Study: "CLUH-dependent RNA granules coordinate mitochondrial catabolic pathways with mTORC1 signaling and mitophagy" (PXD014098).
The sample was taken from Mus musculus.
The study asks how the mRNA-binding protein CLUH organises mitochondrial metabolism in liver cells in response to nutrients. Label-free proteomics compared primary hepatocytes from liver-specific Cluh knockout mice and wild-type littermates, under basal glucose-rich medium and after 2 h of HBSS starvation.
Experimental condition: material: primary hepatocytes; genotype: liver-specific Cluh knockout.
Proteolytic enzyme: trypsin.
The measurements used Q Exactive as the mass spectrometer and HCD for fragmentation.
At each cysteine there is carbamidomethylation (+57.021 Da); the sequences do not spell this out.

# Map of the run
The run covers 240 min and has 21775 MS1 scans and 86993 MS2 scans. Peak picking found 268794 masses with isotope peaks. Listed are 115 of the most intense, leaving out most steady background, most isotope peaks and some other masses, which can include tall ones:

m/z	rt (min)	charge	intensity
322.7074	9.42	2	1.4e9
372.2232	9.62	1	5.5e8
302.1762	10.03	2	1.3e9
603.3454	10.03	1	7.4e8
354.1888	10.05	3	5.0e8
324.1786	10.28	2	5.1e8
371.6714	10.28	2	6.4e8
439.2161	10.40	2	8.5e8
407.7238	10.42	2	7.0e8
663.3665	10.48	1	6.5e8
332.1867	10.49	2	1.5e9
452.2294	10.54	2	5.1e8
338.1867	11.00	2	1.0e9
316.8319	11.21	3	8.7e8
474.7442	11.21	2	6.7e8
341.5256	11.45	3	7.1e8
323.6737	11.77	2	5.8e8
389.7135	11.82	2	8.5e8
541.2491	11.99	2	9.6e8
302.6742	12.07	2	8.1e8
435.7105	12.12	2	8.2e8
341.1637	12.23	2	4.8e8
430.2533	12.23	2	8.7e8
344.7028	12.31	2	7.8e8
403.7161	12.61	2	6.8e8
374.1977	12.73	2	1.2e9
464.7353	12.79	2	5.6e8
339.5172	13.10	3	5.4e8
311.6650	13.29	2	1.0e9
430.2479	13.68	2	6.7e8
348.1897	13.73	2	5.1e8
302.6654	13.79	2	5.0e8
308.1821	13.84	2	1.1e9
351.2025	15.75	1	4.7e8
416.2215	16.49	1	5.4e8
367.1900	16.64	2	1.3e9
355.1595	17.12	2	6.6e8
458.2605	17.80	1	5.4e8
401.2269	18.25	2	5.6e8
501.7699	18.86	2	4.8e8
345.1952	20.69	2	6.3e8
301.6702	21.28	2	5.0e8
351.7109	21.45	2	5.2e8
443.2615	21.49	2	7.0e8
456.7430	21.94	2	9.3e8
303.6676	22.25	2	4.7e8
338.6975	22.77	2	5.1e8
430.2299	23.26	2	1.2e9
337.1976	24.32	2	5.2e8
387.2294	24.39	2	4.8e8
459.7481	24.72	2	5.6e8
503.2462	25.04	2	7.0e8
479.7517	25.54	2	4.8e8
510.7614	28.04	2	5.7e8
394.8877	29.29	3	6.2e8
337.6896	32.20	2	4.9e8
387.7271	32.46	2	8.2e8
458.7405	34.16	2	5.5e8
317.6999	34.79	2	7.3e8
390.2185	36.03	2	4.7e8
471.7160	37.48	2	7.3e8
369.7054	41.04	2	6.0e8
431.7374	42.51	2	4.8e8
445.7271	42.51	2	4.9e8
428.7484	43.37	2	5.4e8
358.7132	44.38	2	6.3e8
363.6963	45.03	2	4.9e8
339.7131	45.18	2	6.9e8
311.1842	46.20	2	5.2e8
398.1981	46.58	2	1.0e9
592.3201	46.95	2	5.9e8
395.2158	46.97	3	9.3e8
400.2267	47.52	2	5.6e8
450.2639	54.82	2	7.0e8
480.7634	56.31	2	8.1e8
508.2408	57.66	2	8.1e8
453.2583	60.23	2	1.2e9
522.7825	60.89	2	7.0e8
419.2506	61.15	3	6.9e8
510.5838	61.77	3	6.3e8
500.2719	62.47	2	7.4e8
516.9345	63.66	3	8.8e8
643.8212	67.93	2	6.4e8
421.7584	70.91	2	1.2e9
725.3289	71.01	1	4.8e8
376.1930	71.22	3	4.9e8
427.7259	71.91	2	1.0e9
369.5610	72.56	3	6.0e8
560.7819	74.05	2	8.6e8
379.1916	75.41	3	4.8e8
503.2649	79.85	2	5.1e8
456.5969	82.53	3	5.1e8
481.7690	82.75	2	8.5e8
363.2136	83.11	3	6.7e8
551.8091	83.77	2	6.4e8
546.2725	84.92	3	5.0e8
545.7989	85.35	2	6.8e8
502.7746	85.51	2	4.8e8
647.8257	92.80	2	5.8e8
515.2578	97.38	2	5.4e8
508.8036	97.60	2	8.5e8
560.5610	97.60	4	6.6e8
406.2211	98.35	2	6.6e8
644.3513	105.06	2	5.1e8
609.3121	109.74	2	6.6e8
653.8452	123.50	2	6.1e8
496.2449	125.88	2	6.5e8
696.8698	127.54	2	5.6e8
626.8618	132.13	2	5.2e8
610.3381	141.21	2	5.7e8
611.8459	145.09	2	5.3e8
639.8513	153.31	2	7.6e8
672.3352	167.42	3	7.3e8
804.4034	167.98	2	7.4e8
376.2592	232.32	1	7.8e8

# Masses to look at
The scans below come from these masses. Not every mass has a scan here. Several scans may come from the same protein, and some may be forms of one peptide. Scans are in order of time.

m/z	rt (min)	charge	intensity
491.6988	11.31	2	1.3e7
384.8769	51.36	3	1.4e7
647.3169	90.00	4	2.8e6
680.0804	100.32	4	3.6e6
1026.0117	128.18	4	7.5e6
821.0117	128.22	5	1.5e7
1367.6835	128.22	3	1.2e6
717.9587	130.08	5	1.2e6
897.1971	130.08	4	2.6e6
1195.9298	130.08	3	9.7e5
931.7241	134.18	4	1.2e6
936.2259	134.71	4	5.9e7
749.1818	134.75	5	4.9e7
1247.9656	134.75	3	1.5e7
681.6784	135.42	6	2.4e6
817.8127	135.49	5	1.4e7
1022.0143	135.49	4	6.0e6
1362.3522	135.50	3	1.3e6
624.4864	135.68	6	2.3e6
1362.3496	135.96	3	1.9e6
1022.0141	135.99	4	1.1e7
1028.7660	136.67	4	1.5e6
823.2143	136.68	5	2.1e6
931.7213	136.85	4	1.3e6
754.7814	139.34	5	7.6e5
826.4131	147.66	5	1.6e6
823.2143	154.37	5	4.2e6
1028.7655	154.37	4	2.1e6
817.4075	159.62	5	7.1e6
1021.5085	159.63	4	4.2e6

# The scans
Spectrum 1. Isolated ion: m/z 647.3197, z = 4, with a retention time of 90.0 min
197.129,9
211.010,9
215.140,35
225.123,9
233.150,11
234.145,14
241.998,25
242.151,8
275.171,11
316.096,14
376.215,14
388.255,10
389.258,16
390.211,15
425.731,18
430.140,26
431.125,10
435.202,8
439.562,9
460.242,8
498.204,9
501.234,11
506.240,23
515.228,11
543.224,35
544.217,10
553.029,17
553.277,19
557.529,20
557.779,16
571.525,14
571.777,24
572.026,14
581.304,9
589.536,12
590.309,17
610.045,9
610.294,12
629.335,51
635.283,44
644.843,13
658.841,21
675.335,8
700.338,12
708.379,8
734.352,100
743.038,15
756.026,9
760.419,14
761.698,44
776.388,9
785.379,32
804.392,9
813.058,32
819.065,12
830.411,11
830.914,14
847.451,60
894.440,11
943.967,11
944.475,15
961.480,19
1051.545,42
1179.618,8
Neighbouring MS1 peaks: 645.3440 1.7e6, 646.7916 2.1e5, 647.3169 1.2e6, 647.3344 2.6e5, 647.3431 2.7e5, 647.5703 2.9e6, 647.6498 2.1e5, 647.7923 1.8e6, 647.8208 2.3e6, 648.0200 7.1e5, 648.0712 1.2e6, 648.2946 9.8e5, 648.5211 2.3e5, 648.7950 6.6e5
Fragment assignments:
y2	233.150
y7	700.338
b7^2	390.211
b8^2	425.731
b11	1179.618
b11^2	590.309
b12^2	658.841
b12^3	439.562
b13^2	708.379
b15^2	830.411
b17^2	894.440
b18^2	943.967
b19^3	675.335
b22^3	761.698
b23^3	785.379
b24^3	819.065
y2-H2O	215.140
b11-H2O^2	581.304
b15^2 isotope	830.914
b18^2 isotope	944.475
Best candidate: EGRVISHAISEHVEDAGVHSGDATL, probability 0.99
Source protein: Carbamoyl-phosphate synthase [ammonia], mitochondrial (Cps1, Q8C196)

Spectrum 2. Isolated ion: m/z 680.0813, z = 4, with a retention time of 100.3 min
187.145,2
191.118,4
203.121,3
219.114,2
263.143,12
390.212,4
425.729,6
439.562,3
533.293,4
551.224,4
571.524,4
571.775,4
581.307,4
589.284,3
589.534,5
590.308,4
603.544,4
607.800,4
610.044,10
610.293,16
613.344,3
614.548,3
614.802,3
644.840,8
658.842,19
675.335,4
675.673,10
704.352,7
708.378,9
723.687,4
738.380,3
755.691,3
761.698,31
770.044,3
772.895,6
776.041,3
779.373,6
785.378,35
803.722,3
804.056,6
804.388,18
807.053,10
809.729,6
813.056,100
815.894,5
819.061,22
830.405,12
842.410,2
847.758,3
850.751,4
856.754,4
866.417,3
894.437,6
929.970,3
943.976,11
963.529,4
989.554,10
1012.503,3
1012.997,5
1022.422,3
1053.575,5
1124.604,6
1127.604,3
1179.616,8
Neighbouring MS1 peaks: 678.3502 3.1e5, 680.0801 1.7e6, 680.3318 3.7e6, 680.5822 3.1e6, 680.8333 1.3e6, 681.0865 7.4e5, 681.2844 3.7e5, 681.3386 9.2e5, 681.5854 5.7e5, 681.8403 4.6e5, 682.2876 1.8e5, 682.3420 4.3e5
Compared with scan 1, the neutral mass is about 131.05 Da heavier. Shared peaks include that scan's b13^2, b15^2, b17^2, b18^2, b19^3, b22^3, b23^3 and b24^3.
Fragment assignments:
y2	263.143
b7^2	390.212
b8^2	425.729
b9	963.529
b11	1179.616
b11^2	590.308
b12^2	658.842
b12^3	439.562
b13^2	708.378
b14^2	772.895
b15^2	830.405
b17^2	894.437
b18^2	943.976
b19^2	1012.503
b19^3	675.335
b20^3	704.352
b22^3	761.698
b23^3	785.378
b24^3	819.061
b25^3	856.754
b11-H2O^2	581.307
b19^2 isotope	1012.997
Best candidate: EGRVISHAISEHVEDAGVHSGDATLM, probability 0.99
Source protein: Carbamoyl-phosphate synthase [ammonia], mitochondrial (Cps1, Q8C196)

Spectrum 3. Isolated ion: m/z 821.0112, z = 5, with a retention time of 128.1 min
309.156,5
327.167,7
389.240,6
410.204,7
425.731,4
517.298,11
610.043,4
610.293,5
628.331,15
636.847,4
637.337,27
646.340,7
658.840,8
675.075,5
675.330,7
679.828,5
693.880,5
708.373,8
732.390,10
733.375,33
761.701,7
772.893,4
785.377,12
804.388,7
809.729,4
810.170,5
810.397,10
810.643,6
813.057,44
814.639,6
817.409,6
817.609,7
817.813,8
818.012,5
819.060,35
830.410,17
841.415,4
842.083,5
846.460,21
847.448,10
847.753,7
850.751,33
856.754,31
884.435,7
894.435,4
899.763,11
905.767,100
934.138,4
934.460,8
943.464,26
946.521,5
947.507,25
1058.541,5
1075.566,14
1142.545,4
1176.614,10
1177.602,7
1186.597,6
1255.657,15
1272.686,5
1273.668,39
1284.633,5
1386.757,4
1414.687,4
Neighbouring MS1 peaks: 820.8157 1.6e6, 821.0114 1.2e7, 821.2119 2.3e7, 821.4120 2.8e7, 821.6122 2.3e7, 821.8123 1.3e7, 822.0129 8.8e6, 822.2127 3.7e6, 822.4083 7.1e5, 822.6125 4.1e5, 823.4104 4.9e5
Against scan 2, this peptide measures about 1383.72 Da heavier. Recurring here: that scan's b13^2, b14^2, b15^2, b17^2, b22^3, b23^3, b24^3 and b25^3.
Fragment assignments:
y3	389.240
y5	517.298
y6	646.340
y7	733.375
y8	846.460
y9	947.507
y10	1075.566
y11	1176.614
y12	1273.668
y12^2	637.337
y13	1386.757
y13^2	693.880
b8^2	425.731
b12^2	658.840
b13^2	708.373
b14^2	772.893
b15^2	830.410
b17^2	894.435
b22^3	761.701
b23^3	785.377
b24^3	819.060
b25^2	1284.633
b25^3	856.754
b26^3	905.767
b27^2	1414.687
b27^3	943.464
y6-H2O	628.331
y10-NH3	1058.541
y12-H2O	1255.657
b9-NH3	946.521
p-H2O^5	817.409
p-NH3^5	817.609
int(PTQ-H2O)	309.156
int(PTQ)	327.167
p-NH3^5 isotope	817.813
p-NH3^5 2nd isotope	818.012
Best candidate: EGRVISHAISEHVEDAGVHSGDATLM[+15.9949]LPTQTISQ[+0.9840]GAIEK, probability 0.95
Source protein: Carbamoyl-phosphate synthase [ammonia], mitochondrial (Cps1, Q8C196)

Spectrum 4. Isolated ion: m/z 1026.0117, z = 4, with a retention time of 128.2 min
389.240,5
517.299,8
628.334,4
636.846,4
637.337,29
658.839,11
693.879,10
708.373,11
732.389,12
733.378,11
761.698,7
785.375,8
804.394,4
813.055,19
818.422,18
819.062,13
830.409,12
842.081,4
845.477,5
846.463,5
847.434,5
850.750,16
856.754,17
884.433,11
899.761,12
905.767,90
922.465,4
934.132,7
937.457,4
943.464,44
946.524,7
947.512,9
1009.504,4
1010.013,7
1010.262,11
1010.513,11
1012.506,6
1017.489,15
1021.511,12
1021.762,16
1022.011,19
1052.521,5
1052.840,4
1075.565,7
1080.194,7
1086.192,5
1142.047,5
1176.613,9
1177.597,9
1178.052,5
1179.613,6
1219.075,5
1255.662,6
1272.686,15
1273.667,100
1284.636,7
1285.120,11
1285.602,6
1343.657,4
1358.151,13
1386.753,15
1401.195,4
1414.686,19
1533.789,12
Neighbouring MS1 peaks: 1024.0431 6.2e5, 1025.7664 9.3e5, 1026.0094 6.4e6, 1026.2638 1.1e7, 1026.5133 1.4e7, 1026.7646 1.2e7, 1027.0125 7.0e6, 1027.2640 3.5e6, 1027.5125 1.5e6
Same neutral mass as scan 3, at another charge and at about the same time. A modification may sit on another residue here, which would move the fragments between the two sites. Shared peaks include scan 3's y3, y5, y10, y11, y12, y12^2, y13 and y13^2.
Fragment assignments:
y3	389.240
y5	517.299
y7	732.389
y8	845.477
y9	946.524
y10	1075.565
y11	1176.613
y12	1273.667
y12^2	637.337
y13	1386.753
y13^2	693.879
y14	1533.789
y26^2	1343.657
b11	1179.613
b12^2	658.839
b13^2	708.373
b15^2	830.409
b19^2	1012.506
b22^2	1142.047
b22^3	761.698
b23^3	785.375
b24^3	819.062
b25^2	1284.636
b25^3	856.754
b26^2	1358.151
b26^3	905.767
b27^2	1414.686
b27^3	943.464
b29^3	1009.504
b30^3	1052.521
b31^3	1086.192
y6-NH3	628.334
y12-H2O	1255.662
y23-NH3^2	1177.597
b24-H2O^2	1219.075
p-CH4SO^4	1010.013
p-H2O^4	1021.511
p-NH3^4	1021.762
p-CH4SO^4 isotope	1010.262
p-CH4SO^4 2nd isotope	1010.513
p-NH3^4 isotope	1022.011
Best candidate: EGRVISHAISEHVEDAGVHSGDATLM[+15.9949]LPTQ[+0.9840]TISQGAIEK, probability 0.70 / EGRVISHAISEHVEDAGVHSGDATLM[+15.9949]LPTQTISQ[+0.9840]GAIEK, probability 0.20 / none of these, probability 0.10
Localization is not certain.
Source protein: Carbamoyl-phosphate synthase [ammonia], mitochondrial (Cps1, Q8C196)

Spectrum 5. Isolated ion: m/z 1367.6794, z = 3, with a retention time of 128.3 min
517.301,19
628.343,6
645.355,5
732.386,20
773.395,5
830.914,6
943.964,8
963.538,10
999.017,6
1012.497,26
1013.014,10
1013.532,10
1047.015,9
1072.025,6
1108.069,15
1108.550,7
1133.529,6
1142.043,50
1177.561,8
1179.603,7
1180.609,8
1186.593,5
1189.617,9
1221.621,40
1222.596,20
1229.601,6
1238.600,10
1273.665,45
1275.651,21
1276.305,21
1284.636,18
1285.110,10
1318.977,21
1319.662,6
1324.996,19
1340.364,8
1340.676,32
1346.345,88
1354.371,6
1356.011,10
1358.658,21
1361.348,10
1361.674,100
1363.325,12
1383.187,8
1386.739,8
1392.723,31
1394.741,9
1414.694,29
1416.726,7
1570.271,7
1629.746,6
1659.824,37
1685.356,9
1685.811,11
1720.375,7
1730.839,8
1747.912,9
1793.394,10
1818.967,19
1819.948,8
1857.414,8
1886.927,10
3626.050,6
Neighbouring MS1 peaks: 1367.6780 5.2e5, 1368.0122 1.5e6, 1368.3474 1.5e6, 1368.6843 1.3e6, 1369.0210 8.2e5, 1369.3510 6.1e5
Same neutral mass as scan 3, at another charge and at about the same time. A modification may sit on another residue here, which would move the fragments between the two sites. Shared peaks include scan 3's b25^2, b27^2, y5, y12 and y13.
Fragment assignments:
y5	517.301
y6	645.355
y7	732.386
y12	1273.665
y13	1386.739
y16	1747.912
y17	1818.967
y21^2	1108.069
y24^2	1221.621
b9	963.538
b11	1179.603
b15	1659.824
b16	1730.839
b18	1886.927
b18^2	943.964
b19^2	1012.497
b22^2	1142.043
b23^2	1177.561
b25^2	1284.636
b27^2	1414.694
b32^2	1685.356
y24-CH4SO^2	1189.617
b20-H2O^2	1047.015
b22-NH3^2	1133.529
p-CH4SO^3	1346.345
p-H2O^3	1361.674
b11 isotope	1180.609
Best candidate: EGRVISHAISEHVEDAGVHSGDATLM[+15.9949]LPTQ[+0.9840]TISQGAIEK, probability 0.80 / none of these, probability 0.20
Source protein: Carbamoyl-phosphate synthase [ammonia], mitochondrial (Cps1, Q8C196), if the peptide is right

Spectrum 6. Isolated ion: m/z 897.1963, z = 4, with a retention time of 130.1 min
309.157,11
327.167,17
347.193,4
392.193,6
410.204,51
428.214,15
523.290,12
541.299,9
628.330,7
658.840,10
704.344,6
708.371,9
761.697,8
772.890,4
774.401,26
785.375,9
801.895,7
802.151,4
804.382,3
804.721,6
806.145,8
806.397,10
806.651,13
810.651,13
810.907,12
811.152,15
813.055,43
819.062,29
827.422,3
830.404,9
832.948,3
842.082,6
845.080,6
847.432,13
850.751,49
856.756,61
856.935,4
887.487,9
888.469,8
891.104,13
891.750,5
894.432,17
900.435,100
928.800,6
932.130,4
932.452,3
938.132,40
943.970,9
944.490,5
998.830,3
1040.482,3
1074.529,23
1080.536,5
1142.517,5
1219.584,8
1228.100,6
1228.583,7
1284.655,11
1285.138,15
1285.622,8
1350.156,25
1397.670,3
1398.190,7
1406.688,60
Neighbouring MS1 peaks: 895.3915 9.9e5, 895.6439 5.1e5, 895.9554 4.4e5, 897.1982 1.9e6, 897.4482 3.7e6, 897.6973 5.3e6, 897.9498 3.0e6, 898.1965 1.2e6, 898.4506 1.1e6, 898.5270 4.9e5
Compared with scan 2, this peptide measures about 868.46 Da heavier. Shared peaks include scan 2's b15^2, b17^2, b18^2, b20^3, b22^3, b23^3, b24^3 and b25^3.
Fragment assignments:
y3	347.193
y7	774.401
y8	887.487
b12^2	658.840
b13^2	708.371
b14^2	772.890
b15^2	830.404
b17^2	894.432
b18^2	943.970
b20^3	704.344
b22^3	761.697
b23^3	785.375
b24^2	1228.100
b24^3	819.062
b25^3	856.756
b26^2	1350.156
b26^3	900.435
b27^2	1406.688
b27^3	938.132
b31^3	1080.536
b16-H2O^2	856.935
b24-NH3^2	1219.584
b27-H2O^2	1397.670
b27-NH3^2	1398.190
int(PTQ-H2O)	309.157
int(PTQ)	327.167
int(PTQT)	428.214
int(PTQTI)	541.299
int(PTQTIS)	628.330
Best candidate: EGRVISHAISEHVEDAGVHSGDATLMLPTQTISQ, probability 0.90
Source protein: Carbamoyl-phosphate synthase [ammonia], mitochondrial (Cps1, Q8C196)

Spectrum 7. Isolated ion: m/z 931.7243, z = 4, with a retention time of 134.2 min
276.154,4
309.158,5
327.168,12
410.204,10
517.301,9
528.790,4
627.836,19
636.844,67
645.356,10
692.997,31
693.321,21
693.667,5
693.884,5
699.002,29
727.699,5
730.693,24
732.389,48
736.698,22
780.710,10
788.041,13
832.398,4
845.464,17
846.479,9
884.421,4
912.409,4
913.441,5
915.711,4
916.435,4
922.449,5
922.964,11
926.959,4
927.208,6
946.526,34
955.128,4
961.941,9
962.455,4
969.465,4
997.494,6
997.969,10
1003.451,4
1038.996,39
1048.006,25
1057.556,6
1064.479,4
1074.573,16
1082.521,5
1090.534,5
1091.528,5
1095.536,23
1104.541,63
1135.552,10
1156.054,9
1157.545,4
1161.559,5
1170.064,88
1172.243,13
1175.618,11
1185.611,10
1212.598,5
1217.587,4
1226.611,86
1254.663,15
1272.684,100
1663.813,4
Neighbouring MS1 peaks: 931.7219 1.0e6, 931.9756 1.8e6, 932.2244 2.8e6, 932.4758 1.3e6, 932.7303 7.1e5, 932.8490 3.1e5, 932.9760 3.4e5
Fragment assignments: none
Best candidate: no reliable match

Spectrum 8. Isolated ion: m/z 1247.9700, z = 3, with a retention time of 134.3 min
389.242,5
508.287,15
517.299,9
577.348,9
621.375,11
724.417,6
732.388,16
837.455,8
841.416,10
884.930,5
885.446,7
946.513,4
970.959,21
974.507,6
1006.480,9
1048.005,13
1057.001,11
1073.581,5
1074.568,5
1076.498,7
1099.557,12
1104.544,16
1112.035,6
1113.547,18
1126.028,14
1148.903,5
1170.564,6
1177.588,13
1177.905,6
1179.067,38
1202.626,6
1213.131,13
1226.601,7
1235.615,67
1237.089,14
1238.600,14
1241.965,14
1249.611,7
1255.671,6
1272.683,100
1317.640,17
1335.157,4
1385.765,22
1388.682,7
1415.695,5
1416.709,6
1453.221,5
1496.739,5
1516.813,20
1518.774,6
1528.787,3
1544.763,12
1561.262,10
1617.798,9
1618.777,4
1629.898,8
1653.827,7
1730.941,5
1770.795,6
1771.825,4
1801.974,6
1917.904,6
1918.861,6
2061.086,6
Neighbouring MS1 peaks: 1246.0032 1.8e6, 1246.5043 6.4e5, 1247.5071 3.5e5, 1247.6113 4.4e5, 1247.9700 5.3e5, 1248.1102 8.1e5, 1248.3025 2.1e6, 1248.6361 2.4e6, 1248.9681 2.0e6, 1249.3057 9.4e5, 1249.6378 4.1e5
Fragment assignments:
y3	389.242
y5	517.299
y7	732.388
y9	946.513
y10	1074.568
y12	1272.683
y13	1385.765
y14	1516.813
y15	1629.898
y16	1730.941
y17	1801.974
y20	2061.086
y21^2	1099.557
y23^2	1177.588
y24^2	1213.131
y26^2	1335.157
y28^2	1453.221
y30^2	1561.262
y31^2	1617.798
b5	508.287
b6	621.375
b8	837.455
b9	974.507
b10	1073.581
b11	1202.626
b12	1317.640
b13	1388.682
b15	1544.763
b16^2	841.416
b17^2	884.930
b19^2	970.959
b20^2	1006.480
b21^2	1057.001
b22^2	1113.547
b23^2	1179.067
b24^2	1235.615
y12-NH3	1255.671
b21-H2O^2	1048.005
b22-H2O^2	1104.544
b24-H2O^2	1226.601
b29-H2O^2	1496.739
p-H2O^3	1241.965
Best candidate: VISHAISEHVEDAGVHSGDATLMLPTQTISQGAIEK, probability 0.99
Source protein: Carbamoyl-phosphate synthase [ammonia], mitochondrial (Cps1, Q8C196)

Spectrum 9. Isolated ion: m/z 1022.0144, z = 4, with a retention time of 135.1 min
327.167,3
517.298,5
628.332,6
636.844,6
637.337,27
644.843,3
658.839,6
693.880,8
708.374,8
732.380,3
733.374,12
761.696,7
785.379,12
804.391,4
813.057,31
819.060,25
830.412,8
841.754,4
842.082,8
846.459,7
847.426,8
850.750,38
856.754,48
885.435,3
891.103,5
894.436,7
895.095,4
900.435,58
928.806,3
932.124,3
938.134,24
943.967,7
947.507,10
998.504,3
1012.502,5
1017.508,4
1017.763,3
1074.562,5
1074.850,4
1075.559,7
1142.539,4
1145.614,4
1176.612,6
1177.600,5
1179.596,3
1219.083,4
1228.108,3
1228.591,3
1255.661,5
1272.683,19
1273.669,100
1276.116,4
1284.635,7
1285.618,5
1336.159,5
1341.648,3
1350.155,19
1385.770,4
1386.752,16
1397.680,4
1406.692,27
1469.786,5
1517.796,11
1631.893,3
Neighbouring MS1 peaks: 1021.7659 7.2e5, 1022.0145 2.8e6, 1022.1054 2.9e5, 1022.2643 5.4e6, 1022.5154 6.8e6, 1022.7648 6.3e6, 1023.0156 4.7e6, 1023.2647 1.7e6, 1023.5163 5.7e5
Against scan 3, the neutral mass is about 15.99 Da lighter. Recurring here: that scan's y8, y9, y10, y11, y12, y12^2, y13 and y13^2. Moved by the same mass, divided by the ion's charge: that scan's b26^3 to 900.435, b27^2 to 1406.692, b27^3 to 938.134.
Fragment assignments:
y5	517.298
y7	733.374
y8	846.459
y9	947.507
y10	1075.559
y11	1176.612
y12	1273.669
y12^2	637.337
y13	1386.752
y13^2	693.880
y14	1517.796
b12^2	658.839
b13^2	708.374
b15^2	830.412
b17^2	894.436
b18^2	943.967
b19^2	1012.502
b22^3	761.696
b23^3	785.379
b24^3	819.060
b25^2	1284.635
b25^3	856.754
b26^2	1350.155
b26^3	900.435
b27^2	1406.692
b27^3	938.134
y6-H2O	628.332
y12-H2O	1255.661
b17-H2O^2	885.435
b24-H2O^2	1219.083
b25-NH3^2	1276.116
b26-NH3^2	1341.648
b27-H2O^2	1397.680
p-H2O^4	1017.508
p-NH3^4	1017.763
int(PTQ)	327.167
Best candidate: EGRVISHAISEHVEDAGVHSGDATLMLPTQTISQ[+0.9840]GAIEK, probability 0.95
Source protein: Carbamoyl-phosphate synthase [ammonia], mitochondrial (Cps1, Q8C196)

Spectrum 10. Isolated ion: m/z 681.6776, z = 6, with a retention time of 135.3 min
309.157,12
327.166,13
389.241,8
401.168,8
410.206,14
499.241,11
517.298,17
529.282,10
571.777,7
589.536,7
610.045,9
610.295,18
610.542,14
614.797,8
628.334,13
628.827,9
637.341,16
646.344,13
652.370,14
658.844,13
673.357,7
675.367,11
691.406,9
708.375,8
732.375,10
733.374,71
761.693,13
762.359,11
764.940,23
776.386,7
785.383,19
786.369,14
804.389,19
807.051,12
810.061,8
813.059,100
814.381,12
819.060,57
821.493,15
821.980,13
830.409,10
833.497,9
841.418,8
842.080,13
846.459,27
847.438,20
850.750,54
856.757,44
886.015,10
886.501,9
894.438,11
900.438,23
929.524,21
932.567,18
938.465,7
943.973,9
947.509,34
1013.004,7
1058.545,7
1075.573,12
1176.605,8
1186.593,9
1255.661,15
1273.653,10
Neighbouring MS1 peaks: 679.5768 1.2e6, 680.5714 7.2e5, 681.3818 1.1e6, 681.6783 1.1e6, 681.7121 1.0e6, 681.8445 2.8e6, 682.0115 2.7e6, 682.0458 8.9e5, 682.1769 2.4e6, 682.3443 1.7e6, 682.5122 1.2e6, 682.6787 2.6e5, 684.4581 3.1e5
Same neutral mass as scan 9, at another charge and at about the same time. Recurring here: scan 9's y5, y7, y8, y9, y10, y11, y12 and y12^2.
Fragment assignments:
y3	389.241
y5	517.298
y6	646.344
y7	733.374
y8	846.459
y9	947.509
y10	1075.573
y11	1176.605
y12	1273.653
y12^2	637.341
b12^2	658.844
b13^2	708.375
b15^2	830.409
b17^2	894.438
b18^2	943.973
b22^3	761.693
b23^3	785.383
b24^3	819.060
b25^3	856.757
b26^3	900.438
y6-H2O	628.334
y10-NH3	1058.545
y10-H2O^2	529.282
y12-H2O	1255.661
y12-NH3^2	628.827
int(PTQ-H2O)	309.157
int(PTQ)	327.166
Best candidate: EGRVISHAISEHVEDAGVHSGDATLMLPTQTISQ[+0.9840]GAIEK, probability 0.98
Source protein: Carbamoyl-phosphate synthase [ammonia], mitochondrial (Cps1, Q8C196)

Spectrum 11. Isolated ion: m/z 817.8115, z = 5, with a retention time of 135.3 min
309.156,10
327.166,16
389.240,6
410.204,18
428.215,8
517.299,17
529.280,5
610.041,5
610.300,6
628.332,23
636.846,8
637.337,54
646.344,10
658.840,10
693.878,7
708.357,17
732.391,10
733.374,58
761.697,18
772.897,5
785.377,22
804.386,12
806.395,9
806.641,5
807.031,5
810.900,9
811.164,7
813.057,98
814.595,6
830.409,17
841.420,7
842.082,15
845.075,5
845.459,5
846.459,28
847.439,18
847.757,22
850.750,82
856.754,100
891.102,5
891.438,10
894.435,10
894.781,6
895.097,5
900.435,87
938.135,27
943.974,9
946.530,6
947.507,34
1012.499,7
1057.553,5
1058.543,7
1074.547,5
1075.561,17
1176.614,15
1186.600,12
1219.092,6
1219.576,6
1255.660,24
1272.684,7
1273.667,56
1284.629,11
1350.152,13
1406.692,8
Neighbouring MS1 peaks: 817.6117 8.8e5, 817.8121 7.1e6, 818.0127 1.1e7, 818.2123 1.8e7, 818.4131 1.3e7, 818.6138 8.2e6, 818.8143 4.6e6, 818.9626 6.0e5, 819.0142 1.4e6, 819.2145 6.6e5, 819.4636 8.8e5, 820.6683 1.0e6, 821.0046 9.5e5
The same neutral mass as scan 10, at another charge and at about the same time. The peaks in common include that scan's y6, y7, y8, y9, y10, y11, y12 and y12^2.
Fragment assignments:
y3	389.240
y5	517.299
y6	646.344
y7	733.374
y8	846.459
y9	947.507
y10	1075.561
y11	1176.614
y12	1273.667
y12^2	637.337
y13^2	693.878
y25^3	847.757
b12^2	658.840
b14^2	772.897
b15^2	830.409
b17^2	894.435
b18^2	943.974
b19^2	1012.499
b22^3	761.697
b23^3	785.377
b25^2	1284.629
b25^3	856.754
b26^2	1350.152
b26^3	900.435
b27^2	1406.692
b27^3	938.135
y6-H2O	628.332
y10-H2O	1057.553
y10-NH3	1058.543
y10-H2O^2	529.280
y12-H2O	1255.660
b24-H2O^2	1219.092
b24-NH3^2	1219.576
int(PTQ-H2O)	309.156
int(PTQ)	327.166
int(PTQT)	428.215
Best candidate: EGRVISHAISEHVEDAGVHSGDATLMLPTQTISQ[+0.9840]GAIEK, probability 0.98
Source protein: Carbamoyl-phosphate synthase [ammonia], mitochondrial (Cps1, Q8C196)

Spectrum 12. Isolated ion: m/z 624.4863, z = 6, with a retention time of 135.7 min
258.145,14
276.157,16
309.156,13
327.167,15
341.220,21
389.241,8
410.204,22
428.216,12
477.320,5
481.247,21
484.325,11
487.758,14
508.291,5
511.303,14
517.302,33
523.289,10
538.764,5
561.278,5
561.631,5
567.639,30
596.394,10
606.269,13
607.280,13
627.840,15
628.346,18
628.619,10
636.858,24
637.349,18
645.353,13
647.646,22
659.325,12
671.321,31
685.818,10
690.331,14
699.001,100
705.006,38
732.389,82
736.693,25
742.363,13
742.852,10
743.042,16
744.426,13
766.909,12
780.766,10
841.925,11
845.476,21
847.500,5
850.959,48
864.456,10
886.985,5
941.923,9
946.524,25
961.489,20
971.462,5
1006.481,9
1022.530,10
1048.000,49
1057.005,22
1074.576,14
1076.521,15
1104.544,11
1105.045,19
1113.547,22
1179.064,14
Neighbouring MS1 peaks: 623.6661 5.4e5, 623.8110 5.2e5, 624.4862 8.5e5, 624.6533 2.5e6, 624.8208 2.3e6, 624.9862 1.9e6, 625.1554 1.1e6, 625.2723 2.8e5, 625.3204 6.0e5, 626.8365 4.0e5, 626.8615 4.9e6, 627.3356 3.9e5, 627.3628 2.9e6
The same neutral mass as scan 8, at another charge. The peaks in common include scan 8's b21^2, b22^2, b23^2, y3, y5, y7, y9 and y10.
Fragment assignments:
y2	276.157
y3	389.241
y5	517.302
y6	645.353
y7	732.389
y8	845.476
y9	946.524
y10	1074.576
b5	508.291
b9^2	487.758
b12^2	659.325
b16^3	561.278
b19^3	647.646
b20^2	1006.481
b20^3	671.321
b21^2	1057.005
b21^3	705.006
b22^2	1113.547
b23^2	1179.064
y2-H2O	258.145
y12-H2O^2	627.840
y20-NH3^2	1022.530
b21-H2O^2	1048.000
b22-H2O^2	1104.544
int(PTQ-H2O)	309.156
int(PTQ)	327.167
int(PTQT)	428.216
y12-H2O^2 isotope	628.346
b22-H2O^2 isotope	1105.045
Best candidate: VISHAISEHVEDAGVHSGDATLMLPTQTISQGAIEK, probability 0.90
Source protein: Carbamoyl-phosphate synthase [ammonia], mitochondrial (Cps1, Q8C196)

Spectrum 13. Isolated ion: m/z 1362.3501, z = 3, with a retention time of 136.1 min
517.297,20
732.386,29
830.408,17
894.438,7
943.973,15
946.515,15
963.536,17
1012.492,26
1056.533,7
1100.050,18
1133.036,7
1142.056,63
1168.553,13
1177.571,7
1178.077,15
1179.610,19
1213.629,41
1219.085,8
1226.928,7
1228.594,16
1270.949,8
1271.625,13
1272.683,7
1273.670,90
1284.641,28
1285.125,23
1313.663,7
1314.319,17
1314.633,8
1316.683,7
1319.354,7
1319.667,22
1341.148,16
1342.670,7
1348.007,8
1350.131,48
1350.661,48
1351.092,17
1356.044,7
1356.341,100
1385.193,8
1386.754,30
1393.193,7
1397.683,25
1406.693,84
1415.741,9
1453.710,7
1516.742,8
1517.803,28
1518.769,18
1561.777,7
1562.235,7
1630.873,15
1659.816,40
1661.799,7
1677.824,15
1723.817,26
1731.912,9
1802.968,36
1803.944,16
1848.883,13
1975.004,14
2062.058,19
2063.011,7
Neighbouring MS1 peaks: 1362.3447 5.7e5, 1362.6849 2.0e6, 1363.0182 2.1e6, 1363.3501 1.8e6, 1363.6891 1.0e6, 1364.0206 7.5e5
The same neutral mass as scan 9, in a different charge state. A modification may sit on another residue here, which would move the fragments between the two sites. Shared peaks include scan 9's b19^2, b25^2, b26^2, b27^2, y5, y12, y13 and y14.
Fragment assignments:
y5	517.297
y7	732.386
y9	946.515
y12	1273.670
y13	1386.754
y14	1517.803
y15	1630.873
y16	1731.912
y17	1802.968
y19	1975.004
y20	2062.058
y21^2	1100.050
y23^2	1178.077
y24^2	1213.629
y27^2	1385.193
y28^2	1453.710
y30^2	1561.777
b9	963.536
b11	1179.610
b12	1316.683
b13	1415.741
b15	1659.816
b15^2	830.408
b17^2	894.438
b18^2	943.973
b19^2	1012.492
b22^2	1142.056
b23^2	1177.571
b25^2	1284.641
b26^2	1350.131
b27^2	1406.693
b36^2	1848.883
b22-H2O^2	1133.036
b23-H2O^2	1168.553
b24-H2O^2	1219.085
b26-H2O^2	1341.148
b27-H2O^2	1397.683
p-H2O^3	1356.341
Best candidate: EGRVISHAISEHVEDAGVHSGDATLMLPTQ[+0.9840]TISQGAIEK, probability 0.95
Source protein: Carbamoyl-phosphate synthase [ammonia], mitochondrial (Cps1, Q8C196)

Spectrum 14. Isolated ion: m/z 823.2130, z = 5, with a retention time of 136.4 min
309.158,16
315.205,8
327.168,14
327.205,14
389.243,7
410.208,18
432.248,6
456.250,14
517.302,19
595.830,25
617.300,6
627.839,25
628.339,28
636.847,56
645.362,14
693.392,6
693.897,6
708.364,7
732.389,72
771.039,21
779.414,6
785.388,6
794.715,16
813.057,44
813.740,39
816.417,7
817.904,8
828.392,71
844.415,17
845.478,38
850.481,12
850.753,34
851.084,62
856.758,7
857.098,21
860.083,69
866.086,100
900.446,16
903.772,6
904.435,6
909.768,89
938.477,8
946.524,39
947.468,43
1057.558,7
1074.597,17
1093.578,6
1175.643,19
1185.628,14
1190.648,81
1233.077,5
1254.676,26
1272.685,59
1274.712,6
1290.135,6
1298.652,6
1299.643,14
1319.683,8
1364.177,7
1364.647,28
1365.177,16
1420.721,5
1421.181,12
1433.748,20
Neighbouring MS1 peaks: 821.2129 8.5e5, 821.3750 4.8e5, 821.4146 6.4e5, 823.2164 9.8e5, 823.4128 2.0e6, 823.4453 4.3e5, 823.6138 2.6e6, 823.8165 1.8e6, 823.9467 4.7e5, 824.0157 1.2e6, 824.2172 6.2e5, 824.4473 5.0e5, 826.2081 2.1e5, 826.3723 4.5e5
Fragment assignments: none
Best candidate: no confident match

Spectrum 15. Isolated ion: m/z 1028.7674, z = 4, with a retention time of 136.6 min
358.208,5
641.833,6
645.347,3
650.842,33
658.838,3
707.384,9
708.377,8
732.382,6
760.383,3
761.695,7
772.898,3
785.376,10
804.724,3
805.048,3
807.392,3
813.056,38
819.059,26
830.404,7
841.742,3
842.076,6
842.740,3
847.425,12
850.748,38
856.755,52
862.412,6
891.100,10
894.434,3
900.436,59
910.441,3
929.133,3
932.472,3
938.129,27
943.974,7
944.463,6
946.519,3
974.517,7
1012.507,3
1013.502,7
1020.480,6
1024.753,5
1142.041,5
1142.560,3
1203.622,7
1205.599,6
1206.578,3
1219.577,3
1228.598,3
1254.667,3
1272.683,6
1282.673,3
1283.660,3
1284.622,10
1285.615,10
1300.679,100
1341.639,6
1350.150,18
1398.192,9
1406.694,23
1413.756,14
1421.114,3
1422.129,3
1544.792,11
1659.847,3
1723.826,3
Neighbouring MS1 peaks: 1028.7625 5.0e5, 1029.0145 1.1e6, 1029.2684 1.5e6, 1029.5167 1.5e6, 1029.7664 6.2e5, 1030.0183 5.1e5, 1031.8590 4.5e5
Fragment assignments:
y7	760.383
y9	974.517
y11	1203.622
y12	1300.679
y12^2	650.842
y13	1413.756
y13^2	707.384
b12^2	658.838
b13^2	708.377
b14	1544.792
b14^2	772.898
b15^2	830.404
b17^2	894.434
b18^2	943.974
b19^2	1012.507
b22^2	1142.041
b22^3	761.695
b23^3	785.376
b24^3	819.059
b25^2	1284.622
b25^3	856.755
b26^2	1350.150
b26^3	900.436
b27^2	1406.694
b27^3	938.129
y12-H2O	1282.673
y12-NH3	1283.660
y12-H2O^2	641.833
b9-NH3	946.519
b24-NH3^2	1219.577
b26-NH3^2	1341.639
b27-NH3^2	1398.192
Best candidate: EGRVISHAISEHVEDAGVHSGDATLMLPTQTIS[+27.9949]QGAIEK, probability 0.25 / EGRVISHAISEHVEDAGVHSGDATLMLPTQT[+27.9949]ISQGAIEK, probability 0.10 / none of these, probability 0.65
Localization is not certain.
Source protein: Carbamoyl-phosphate synthase [ammonia], mitochondrial (Cps1, Q8C196), if the peptide is right

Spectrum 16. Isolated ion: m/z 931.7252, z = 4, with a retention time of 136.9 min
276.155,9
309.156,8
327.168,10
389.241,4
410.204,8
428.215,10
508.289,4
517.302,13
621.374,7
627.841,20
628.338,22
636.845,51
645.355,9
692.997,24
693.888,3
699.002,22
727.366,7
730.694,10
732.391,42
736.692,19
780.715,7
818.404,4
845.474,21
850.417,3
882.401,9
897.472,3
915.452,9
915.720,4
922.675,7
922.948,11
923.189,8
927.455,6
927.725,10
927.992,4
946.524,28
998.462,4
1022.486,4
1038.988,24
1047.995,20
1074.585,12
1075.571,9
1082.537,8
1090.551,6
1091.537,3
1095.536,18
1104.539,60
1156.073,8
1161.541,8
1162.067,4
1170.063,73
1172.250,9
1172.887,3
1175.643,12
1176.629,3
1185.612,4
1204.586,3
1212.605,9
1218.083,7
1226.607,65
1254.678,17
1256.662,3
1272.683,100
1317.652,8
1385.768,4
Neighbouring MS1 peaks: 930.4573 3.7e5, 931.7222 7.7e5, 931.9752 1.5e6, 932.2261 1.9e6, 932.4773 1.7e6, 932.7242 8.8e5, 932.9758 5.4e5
Fragment assignments:
y2	276.155
y3	389.241
y5	517.302
y6	645.355
y7	732.391
y8	845.474
y9	946.524
y10	1074.585
y11	1175.643
y12	1272.683
y12^2	636.845
y13	1385.768
y21^2	1090.551
y21^3	727.366
b5	508.289
b6	621.374
b12	1317.652
b21^2	1047.995
b21^3	699.002
b22^2	1104.539
b22^3	736.692
b23^2	1170.063
b24^2	1226.607
b25^3	850.417
y6-NH3	628.338
y12-H2O	1254.678
y12-H2O^2	627.841
b21-H2O^2	1038.988
b22-H2O^2	1095.536
p-NH3^4	927.455
int(PTQ-H2O)	309.156
int(PTQ)	327.168
int(PTQT)	428.215
Best candidate: VISHAISEHVEDAGVHSGD[-18.0106]ATLMLPTQTISQGAIEK, probability 0.20 / VISHAISEHVEDAGVHS[-18.0106]GDATLMLPTQTISQGAIEK, probability 0.05 / VISHAISEHVEDAGVHSGDAT[-18.0106]LMLPTQTISQGAIEK, probability 0.05 / none of these, probability 0.70
Localization is not certain.
Source protein: Carbamoyl-phosphate synthase [ammonia], mitochondrial (Cps1, Q8C196), if the peptide is right

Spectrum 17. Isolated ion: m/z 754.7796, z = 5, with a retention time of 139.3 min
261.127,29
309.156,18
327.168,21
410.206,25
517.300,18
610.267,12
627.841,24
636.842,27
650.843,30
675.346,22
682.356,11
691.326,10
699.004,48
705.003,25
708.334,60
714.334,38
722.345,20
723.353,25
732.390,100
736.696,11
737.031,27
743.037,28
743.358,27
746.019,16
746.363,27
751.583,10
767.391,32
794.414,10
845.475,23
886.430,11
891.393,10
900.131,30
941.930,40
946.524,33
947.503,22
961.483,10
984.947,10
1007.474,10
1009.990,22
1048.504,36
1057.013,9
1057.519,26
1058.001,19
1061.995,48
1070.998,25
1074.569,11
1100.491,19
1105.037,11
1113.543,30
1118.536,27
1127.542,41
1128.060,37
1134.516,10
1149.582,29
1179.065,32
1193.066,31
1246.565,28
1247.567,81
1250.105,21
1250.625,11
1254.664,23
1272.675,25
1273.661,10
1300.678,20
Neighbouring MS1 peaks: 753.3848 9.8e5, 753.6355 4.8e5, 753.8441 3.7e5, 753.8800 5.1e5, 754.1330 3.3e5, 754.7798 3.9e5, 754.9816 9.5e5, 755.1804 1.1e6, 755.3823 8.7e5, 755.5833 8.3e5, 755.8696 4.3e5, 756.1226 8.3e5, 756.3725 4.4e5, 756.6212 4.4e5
Fragment assignments:
y5	517.300
y7	732.390
y8	845.475
y9	946.524
y10	1074.569
y12	1272.675
y12^2	636.842
y21^2	1113.543
b14^2	723.353
b19^2	984.947
b21^2	1070.998
b21^3	714.334
b22^2	1127.542
b23^2	1193.066
y12-H2O	1254.664
y12-H2O^2	627.841
y21-NH3^2	1105.037
b21-H2O^2	1061.995
b22-H2O^2	1118.536
int(PTQ-H2O)	309.156
int(PTQ)	327.168
Best candidate: VISHAISEHVEDAGVHS[+27.9949]GDATLMLPTQTISQGAIEK, probability 0.25 / none of these, probability 0.75
Source protein: Carbamoyl-phosphate synthase [ammonia], mitochondrial (Cps1, Q8C196), if the peptide is right

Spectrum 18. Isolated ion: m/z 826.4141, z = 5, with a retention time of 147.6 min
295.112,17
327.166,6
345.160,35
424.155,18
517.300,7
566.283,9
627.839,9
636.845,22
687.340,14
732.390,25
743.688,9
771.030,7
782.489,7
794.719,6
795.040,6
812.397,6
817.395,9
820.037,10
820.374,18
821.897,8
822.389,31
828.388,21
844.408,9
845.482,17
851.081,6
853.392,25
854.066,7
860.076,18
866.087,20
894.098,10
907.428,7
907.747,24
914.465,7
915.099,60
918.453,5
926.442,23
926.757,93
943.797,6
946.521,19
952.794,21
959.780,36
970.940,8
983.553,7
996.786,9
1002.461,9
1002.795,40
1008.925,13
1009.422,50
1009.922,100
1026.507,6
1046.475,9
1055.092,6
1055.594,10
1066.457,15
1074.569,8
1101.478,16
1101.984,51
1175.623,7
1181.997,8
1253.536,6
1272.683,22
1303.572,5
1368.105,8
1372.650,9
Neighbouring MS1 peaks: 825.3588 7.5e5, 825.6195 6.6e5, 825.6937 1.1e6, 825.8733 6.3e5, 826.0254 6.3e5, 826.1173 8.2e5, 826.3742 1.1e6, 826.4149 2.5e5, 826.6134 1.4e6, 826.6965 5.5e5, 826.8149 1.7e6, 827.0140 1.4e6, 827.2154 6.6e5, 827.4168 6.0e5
Fragment assignments:
y5	517.300
y7	732.390
y8	845.482
y9	946.521
y11	1175.623
y12	1272.683
y12^2	636.845
b15^2	844.408
b19^2	1026.507
b22^3	771.030
b24^3	828.388
b25^3	866.087
b26^3	915.099
b27^3	952.794
y12-H2O^2	627.839
b6-NH3^2	327.166
Best candidate: EGRVIS[+27.9949]HAISEHVEDAGVHSGDATLM[+15.9949]LPTQTISQGAIEK, probability 0.15 / EGRVISHAIS[+27.9949]EHVEDAGVHSGDATLM[+15.9949]LPTQTISQGAIEK, probability 0.15 / none of these, probability 0.70
Localization is not certain.
Source protein: Carbamoyl-phosphate synthase [ammonia], mitochondrial (Cps1, Q8C196), if the peptide is right

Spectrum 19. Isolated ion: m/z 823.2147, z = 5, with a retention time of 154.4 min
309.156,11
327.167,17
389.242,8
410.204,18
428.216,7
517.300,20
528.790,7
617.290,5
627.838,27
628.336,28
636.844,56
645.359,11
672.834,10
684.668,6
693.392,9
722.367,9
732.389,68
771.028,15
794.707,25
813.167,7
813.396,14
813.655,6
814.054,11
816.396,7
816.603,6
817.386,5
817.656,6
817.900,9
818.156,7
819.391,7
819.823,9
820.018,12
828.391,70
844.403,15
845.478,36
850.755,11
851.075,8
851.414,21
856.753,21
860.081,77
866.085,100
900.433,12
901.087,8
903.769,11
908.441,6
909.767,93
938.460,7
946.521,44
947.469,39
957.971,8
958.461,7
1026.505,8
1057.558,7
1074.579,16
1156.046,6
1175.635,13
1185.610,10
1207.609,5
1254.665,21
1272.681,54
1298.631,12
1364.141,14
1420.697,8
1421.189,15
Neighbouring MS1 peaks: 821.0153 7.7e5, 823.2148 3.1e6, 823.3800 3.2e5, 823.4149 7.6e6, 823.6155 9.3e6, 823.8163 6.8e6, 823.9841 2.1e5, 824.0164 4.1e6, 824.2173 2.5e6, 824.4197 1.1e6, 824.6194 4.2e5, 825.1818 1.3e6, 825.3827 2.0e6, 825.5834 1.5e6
Fragment assignments:
y3	389.242
y5	517.300
y6	645.359
y7	732.389
y8	845.478
y9	946.521
y10	1074.579
y11	1175.635
y12	1272.681
y12^2	636.844
y13^2	693.392
b11	1207.609
b12^2	672.834
b13^2	722.367
b15^2	844.403
b17^2	908.441
b18^2	957.971
b19^2	1026.505
b19^3	684.668
b22^2	1156.046
b22^3	771.028
b23^3	794.707
b24^3	828.391
b25^2	1298.631
b25^3	866.085
b26^2	1364.141
b26^3	909.767
b27^2	1420.697
b27^3	947.469
y6-NH3	628.336
y10-NH3	1057.558
y10-H2O^2	528.790
y12-H2O	1254.665
y12-H2O^2	627.838
b6-NH3^2	327.167
int(PTQT)	428.216
b27^2 isotope	1421.189
Best candidate: EGRVIS[+27.9949]HAISEHVEDAGVHSGDATLMLPTQTISQGAIEK, probability 0.35 / EGRVISHAIS[+27.9949]EHVEDAGVHSGDATLMLPTQTISQGAIEK, probability 0.35 / none of these, probability 0.30
Localization is not certain.
Source protein: Carbamoyl-phosphate synthase [ammonia], mitochondrial (Cps1, Q8C196), if the peptide is right

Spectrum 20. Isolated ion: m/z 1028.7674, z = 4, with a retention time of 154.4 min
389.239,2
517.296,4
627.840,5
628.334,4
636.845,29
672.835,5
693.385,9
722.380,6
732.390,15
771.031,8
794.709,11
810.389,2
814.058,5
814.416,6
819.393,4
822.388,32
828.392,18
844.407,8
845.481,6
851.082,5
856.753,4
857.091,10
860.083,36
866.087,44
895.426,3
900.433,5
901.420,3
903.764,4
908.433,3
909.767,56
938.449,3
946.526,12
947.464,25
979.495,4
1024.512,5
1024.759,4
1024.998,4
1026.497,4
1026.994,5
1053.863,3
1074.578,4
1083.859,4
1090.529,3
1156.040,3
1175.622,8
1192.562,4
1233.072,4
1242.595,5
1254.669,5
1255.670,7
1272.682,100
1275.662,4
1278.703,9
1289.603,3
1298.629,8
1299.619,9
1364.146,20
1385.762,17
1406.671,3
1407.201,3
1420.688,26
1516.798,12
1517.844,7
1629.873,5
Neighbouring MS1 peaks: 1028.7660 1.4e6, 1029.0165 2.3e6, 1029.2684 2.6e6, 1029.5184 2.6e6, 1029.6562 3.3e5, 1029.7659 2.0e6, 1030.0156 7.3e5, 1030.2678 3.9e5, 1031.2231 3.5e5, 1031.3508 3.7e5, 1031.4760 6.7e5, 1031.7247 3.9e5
Fragment assignments:
y3	389.239
y5	517.296
y7	732.390
y8	845.481
y9	946.526
y10	1074.578
y11	1175.622
y12	1272.682
y12^2	636.845
y13	1385.762
y13^2	693.385
y14	1516.798
y15	1629.873
b12^2	672.835
b13^2	722.380
b15^2	844.407
b17^2	908.433
b19^2	1026.497
b22^2	1156.040
b22^3	771.031
b23^3	794.709
b24^3	828.392
b25^2	1298.629
b25^3	866.087
b26^2	1364.146
b26^3	909.767
b27^2	1420.688
b27^3	947.464
y6-NH3	628.334
y12-H2O	1254.669
y12-NH3	1255.670
y12-H2O^2	627.840
b24-H2O^2	1233.072
b25-H2O^2	1289.603
p-NH3^4	1024.512
p-NH3^4 isotope	1024.759
b19^2 isotope	1026.994
Best candidate: EGRVIS[+27.9949]HAISEHVEDAGVHSGDATLMLPTQTISQGAIEK, probability 0.15 / EGRVISHAIS[+27.9949]EHVEDAGVHSGDATLMLPTQTISQGAIEK, probability 0.15 / none of these, probability 0.70
Localization is not certain.
Source protein: Carbamoyl-phosphate synthase [ammonia], mitochondrial (Cps1, Q8C196), if the peptide is right

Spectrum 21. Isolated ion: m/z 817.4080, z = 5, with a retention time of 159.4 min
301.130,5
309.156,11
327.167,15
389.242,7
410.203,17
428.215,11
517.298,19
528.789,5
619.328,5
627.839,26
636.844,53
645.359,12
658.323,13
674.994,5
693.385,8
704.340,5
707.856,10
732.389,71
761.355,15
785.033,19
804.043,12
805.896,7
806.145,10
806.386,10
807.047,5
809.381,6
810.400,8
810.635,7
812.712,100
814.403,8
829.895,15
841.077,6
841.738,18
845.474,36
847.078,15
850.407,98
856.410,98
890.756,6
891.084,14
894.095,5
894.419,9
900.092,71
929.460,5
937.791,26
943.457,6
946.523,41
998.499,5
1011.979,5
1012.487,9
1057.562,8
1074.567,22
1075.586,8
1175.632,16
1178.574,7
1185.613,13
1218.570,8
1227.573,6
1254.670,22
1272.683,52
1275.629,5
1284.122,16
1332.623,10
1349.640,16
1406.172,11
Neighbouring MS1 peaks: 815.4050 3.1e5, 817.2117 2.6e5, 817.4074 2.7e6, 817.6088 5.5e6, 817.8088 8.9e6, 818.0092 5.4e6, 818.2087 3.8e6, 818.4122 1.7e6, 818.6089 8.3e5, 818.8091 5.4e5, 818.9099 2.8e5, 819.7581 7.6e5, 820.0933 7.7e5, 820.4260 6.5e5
Fragment assignments: none
Best candidate: no peptide assigned

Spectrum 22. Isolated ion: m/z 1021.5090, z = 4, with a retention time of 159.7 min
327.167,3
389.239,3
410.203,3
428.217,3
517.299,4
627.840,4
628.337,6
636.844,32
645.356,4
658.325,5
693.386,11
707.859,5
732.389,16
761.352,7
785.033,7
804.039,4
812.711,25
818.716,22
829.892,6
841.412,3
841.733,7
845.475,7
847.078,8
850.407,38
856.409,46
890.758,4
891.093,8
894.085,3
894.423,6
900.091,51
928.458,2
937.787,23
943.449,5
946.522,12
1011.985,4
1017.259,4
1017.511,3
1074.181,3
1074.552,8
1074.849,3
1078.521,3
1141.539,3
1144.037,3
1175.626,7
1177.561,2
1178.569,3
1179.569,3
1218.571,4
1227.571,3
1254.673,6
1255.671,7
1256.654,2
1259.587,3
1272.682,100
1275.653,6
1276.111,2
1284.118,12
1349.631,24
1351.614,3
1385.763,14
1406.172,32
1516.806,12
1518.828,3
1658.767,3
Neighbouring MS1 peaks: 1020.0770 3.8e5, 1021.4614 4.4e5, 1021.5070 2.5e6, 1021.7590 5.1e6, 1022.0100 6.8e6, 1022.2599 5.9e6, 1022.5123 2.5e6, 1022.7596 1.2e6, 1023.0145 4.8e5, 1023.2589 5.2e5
Fragment assignments: none
Best candidate: no peptide assigned

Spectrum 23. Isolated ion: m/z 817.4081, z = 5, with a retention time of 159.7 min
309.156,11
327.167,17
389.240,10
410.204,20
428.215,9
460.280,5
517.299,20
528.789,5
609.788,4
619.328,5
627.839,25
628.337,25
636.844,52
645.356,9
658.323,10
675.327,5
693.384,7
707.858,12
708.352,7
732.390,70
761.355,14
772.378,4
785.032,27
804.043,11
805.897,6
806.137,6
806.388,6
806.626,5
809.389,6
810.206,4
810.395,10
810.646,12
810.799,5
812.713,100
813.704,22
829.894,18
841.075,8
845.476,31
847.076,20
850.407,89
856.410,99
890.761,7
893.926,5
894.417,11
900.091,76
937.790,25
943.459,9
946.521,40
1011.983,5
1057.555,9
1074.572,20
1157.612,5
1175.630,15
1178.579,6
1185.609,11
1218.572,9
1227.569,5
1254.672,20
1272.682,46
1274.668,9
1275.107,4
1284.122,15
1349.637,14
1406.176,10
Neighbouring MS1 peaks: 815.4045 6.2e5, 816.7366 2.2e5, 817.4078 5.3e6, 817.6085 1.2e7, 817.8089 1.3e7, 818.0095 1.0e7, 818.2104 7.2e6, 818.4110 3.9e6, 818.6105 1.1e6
Fragment assignments: none
Best candidate: unassigned

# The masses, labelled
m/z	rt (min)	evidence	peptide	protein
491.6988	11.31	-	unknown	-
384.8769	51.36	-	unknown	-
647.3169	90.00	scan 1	EGRVISHAISEHVEDAGVHSGDATL	Cps1
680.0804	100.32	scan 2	EGRVISHAISEHVEDAGVHSGDATLM	Cps1
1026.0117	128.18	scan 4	EGRVISHAISEHVEDAGVHSGDATLM[+15.9949]LPTQ[+0.9840]TISQGAIEK (site uncertain)	Cps1
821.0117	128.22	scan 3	EGRVISHAISEHVEDAGVHSGDATLM[+15.9949]LPTQTISQ[+0.9840]GAIEK	Cps1
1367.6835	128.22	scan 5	EGRVISHAISEHVEDAGVHSGDATLM[+15.9949]LPTQ[+0.9840]TISQGAIEK (uncertain)	Cps1, if the peptide is right
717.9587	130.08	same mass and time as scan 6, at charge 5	EGRVISHAISEHVEDAGVHSGDATLMLPTQTISQ	Cps1
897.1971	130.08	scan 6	EGRVISHAISEHVEDAGVHSGDATLMLPTQTISQ	Cps1
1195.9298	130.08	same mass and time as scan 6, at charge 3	EGRVISHAISEHVEDAGVHSGDATLMLPTQTISQ	Cps1
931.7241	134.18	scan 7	unknown	-
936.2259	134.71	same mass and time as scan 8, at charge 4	VISHAISEHVEDAGVHSGDATLMLPTQTISQGAIEK	Cps1
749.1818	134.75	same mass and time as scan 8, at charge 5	VISHAISEHVEDAGVHSGDATLMLPTQTISQGAIEK	Cps1
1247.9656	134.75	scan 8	VISHAISEHVEDAGVHSGDATLMLPTQTISQGAIEK	Cps1
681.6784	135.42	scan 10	EGRVISHAISEHVEDAGVHSGDATLMLPTQTISQ[+0.9840]GAIEK	Cps1
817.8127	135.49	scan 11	EGRVISHAISEHVEDAGVHSGDATLMLPTQTISQ[+0.9840]GAIEK	Cps1
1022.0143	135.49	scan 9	EGRVISHAISEHVEDAGVHSGDATLMLPTQTISQ[+0.9840]GAIEK	Cps1
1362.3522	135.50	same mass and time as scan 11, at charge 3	EGRVISHAISEHVEDAGVHSGDATLMLPTQTISQ[+0.9840]GAIEK	Cps1
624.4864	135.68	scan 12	VISHAISEHVEDAGVHSGDATLMLPTQTISQGAIEK	Cps1
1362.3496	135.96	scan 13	EGRVISHAISEHVEDAGVHSGDATLMLPTQ[+0.9840]TISQGAIEK	Cps1
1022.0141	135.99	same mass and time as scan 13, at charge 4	EGRVISHAISEHVEDAGVHSGDATLMLPTQ[+0.9840]TISQGAIEK	Cps1
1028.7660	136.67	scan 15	EGRVISHAISEHVEDAGVHSGDATLMLPTQTIS[+27.9949]QGAIEK (only a guess)	Cps1, if the peptide is right
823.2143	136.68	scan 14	unknown	-
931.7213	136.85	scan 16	VISHAISEHVEDAGVHSGD[-18.0106]ATLMLPTQTISQGAIEK (only a guess)	Cps1, if the peptide is right
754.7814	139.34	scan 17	VISHAISEHVEDAGVHS[+27.9949]GDATLMLPTQTISQGAIEK (only a guess)	Cps1, if the peptide is right
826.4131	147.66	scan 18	EGRVIS[+27.9949]HAISEHVEDAGVHSGDATLM[+15.9949]LPTQTISQGAIEK (only a guess)	Cps1, if the peptide is right
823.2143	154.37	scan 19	EGRVIS[+27.9949]HAISEHVEDAGVHSGDATLMLPTQTISQGAIEK (only a guess)	Cps1, if the peptide is right
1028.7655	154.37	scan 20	EGRVIS[+27.9949]HAISEHVEDAGVHSGDATLMLPTQTISQGAIEK (only a guess)	Cps1, if the peptide is right
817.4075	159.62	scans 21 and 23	unknown	-
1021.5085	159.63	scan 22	unknown	-

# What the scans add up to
- Scans 1, 2, 3, 4, 6, 8, 9, 10, 11, 12 and 13: 5 peptides of Carbamoyl-phosphate synthase [ammonia], mitochondrial (Cps1, Q8C196). These scans cover residues 1184-1222 of its 1500 residues. Scans 5, 15, 16, 17, 18, 19 and 20 may belong here too.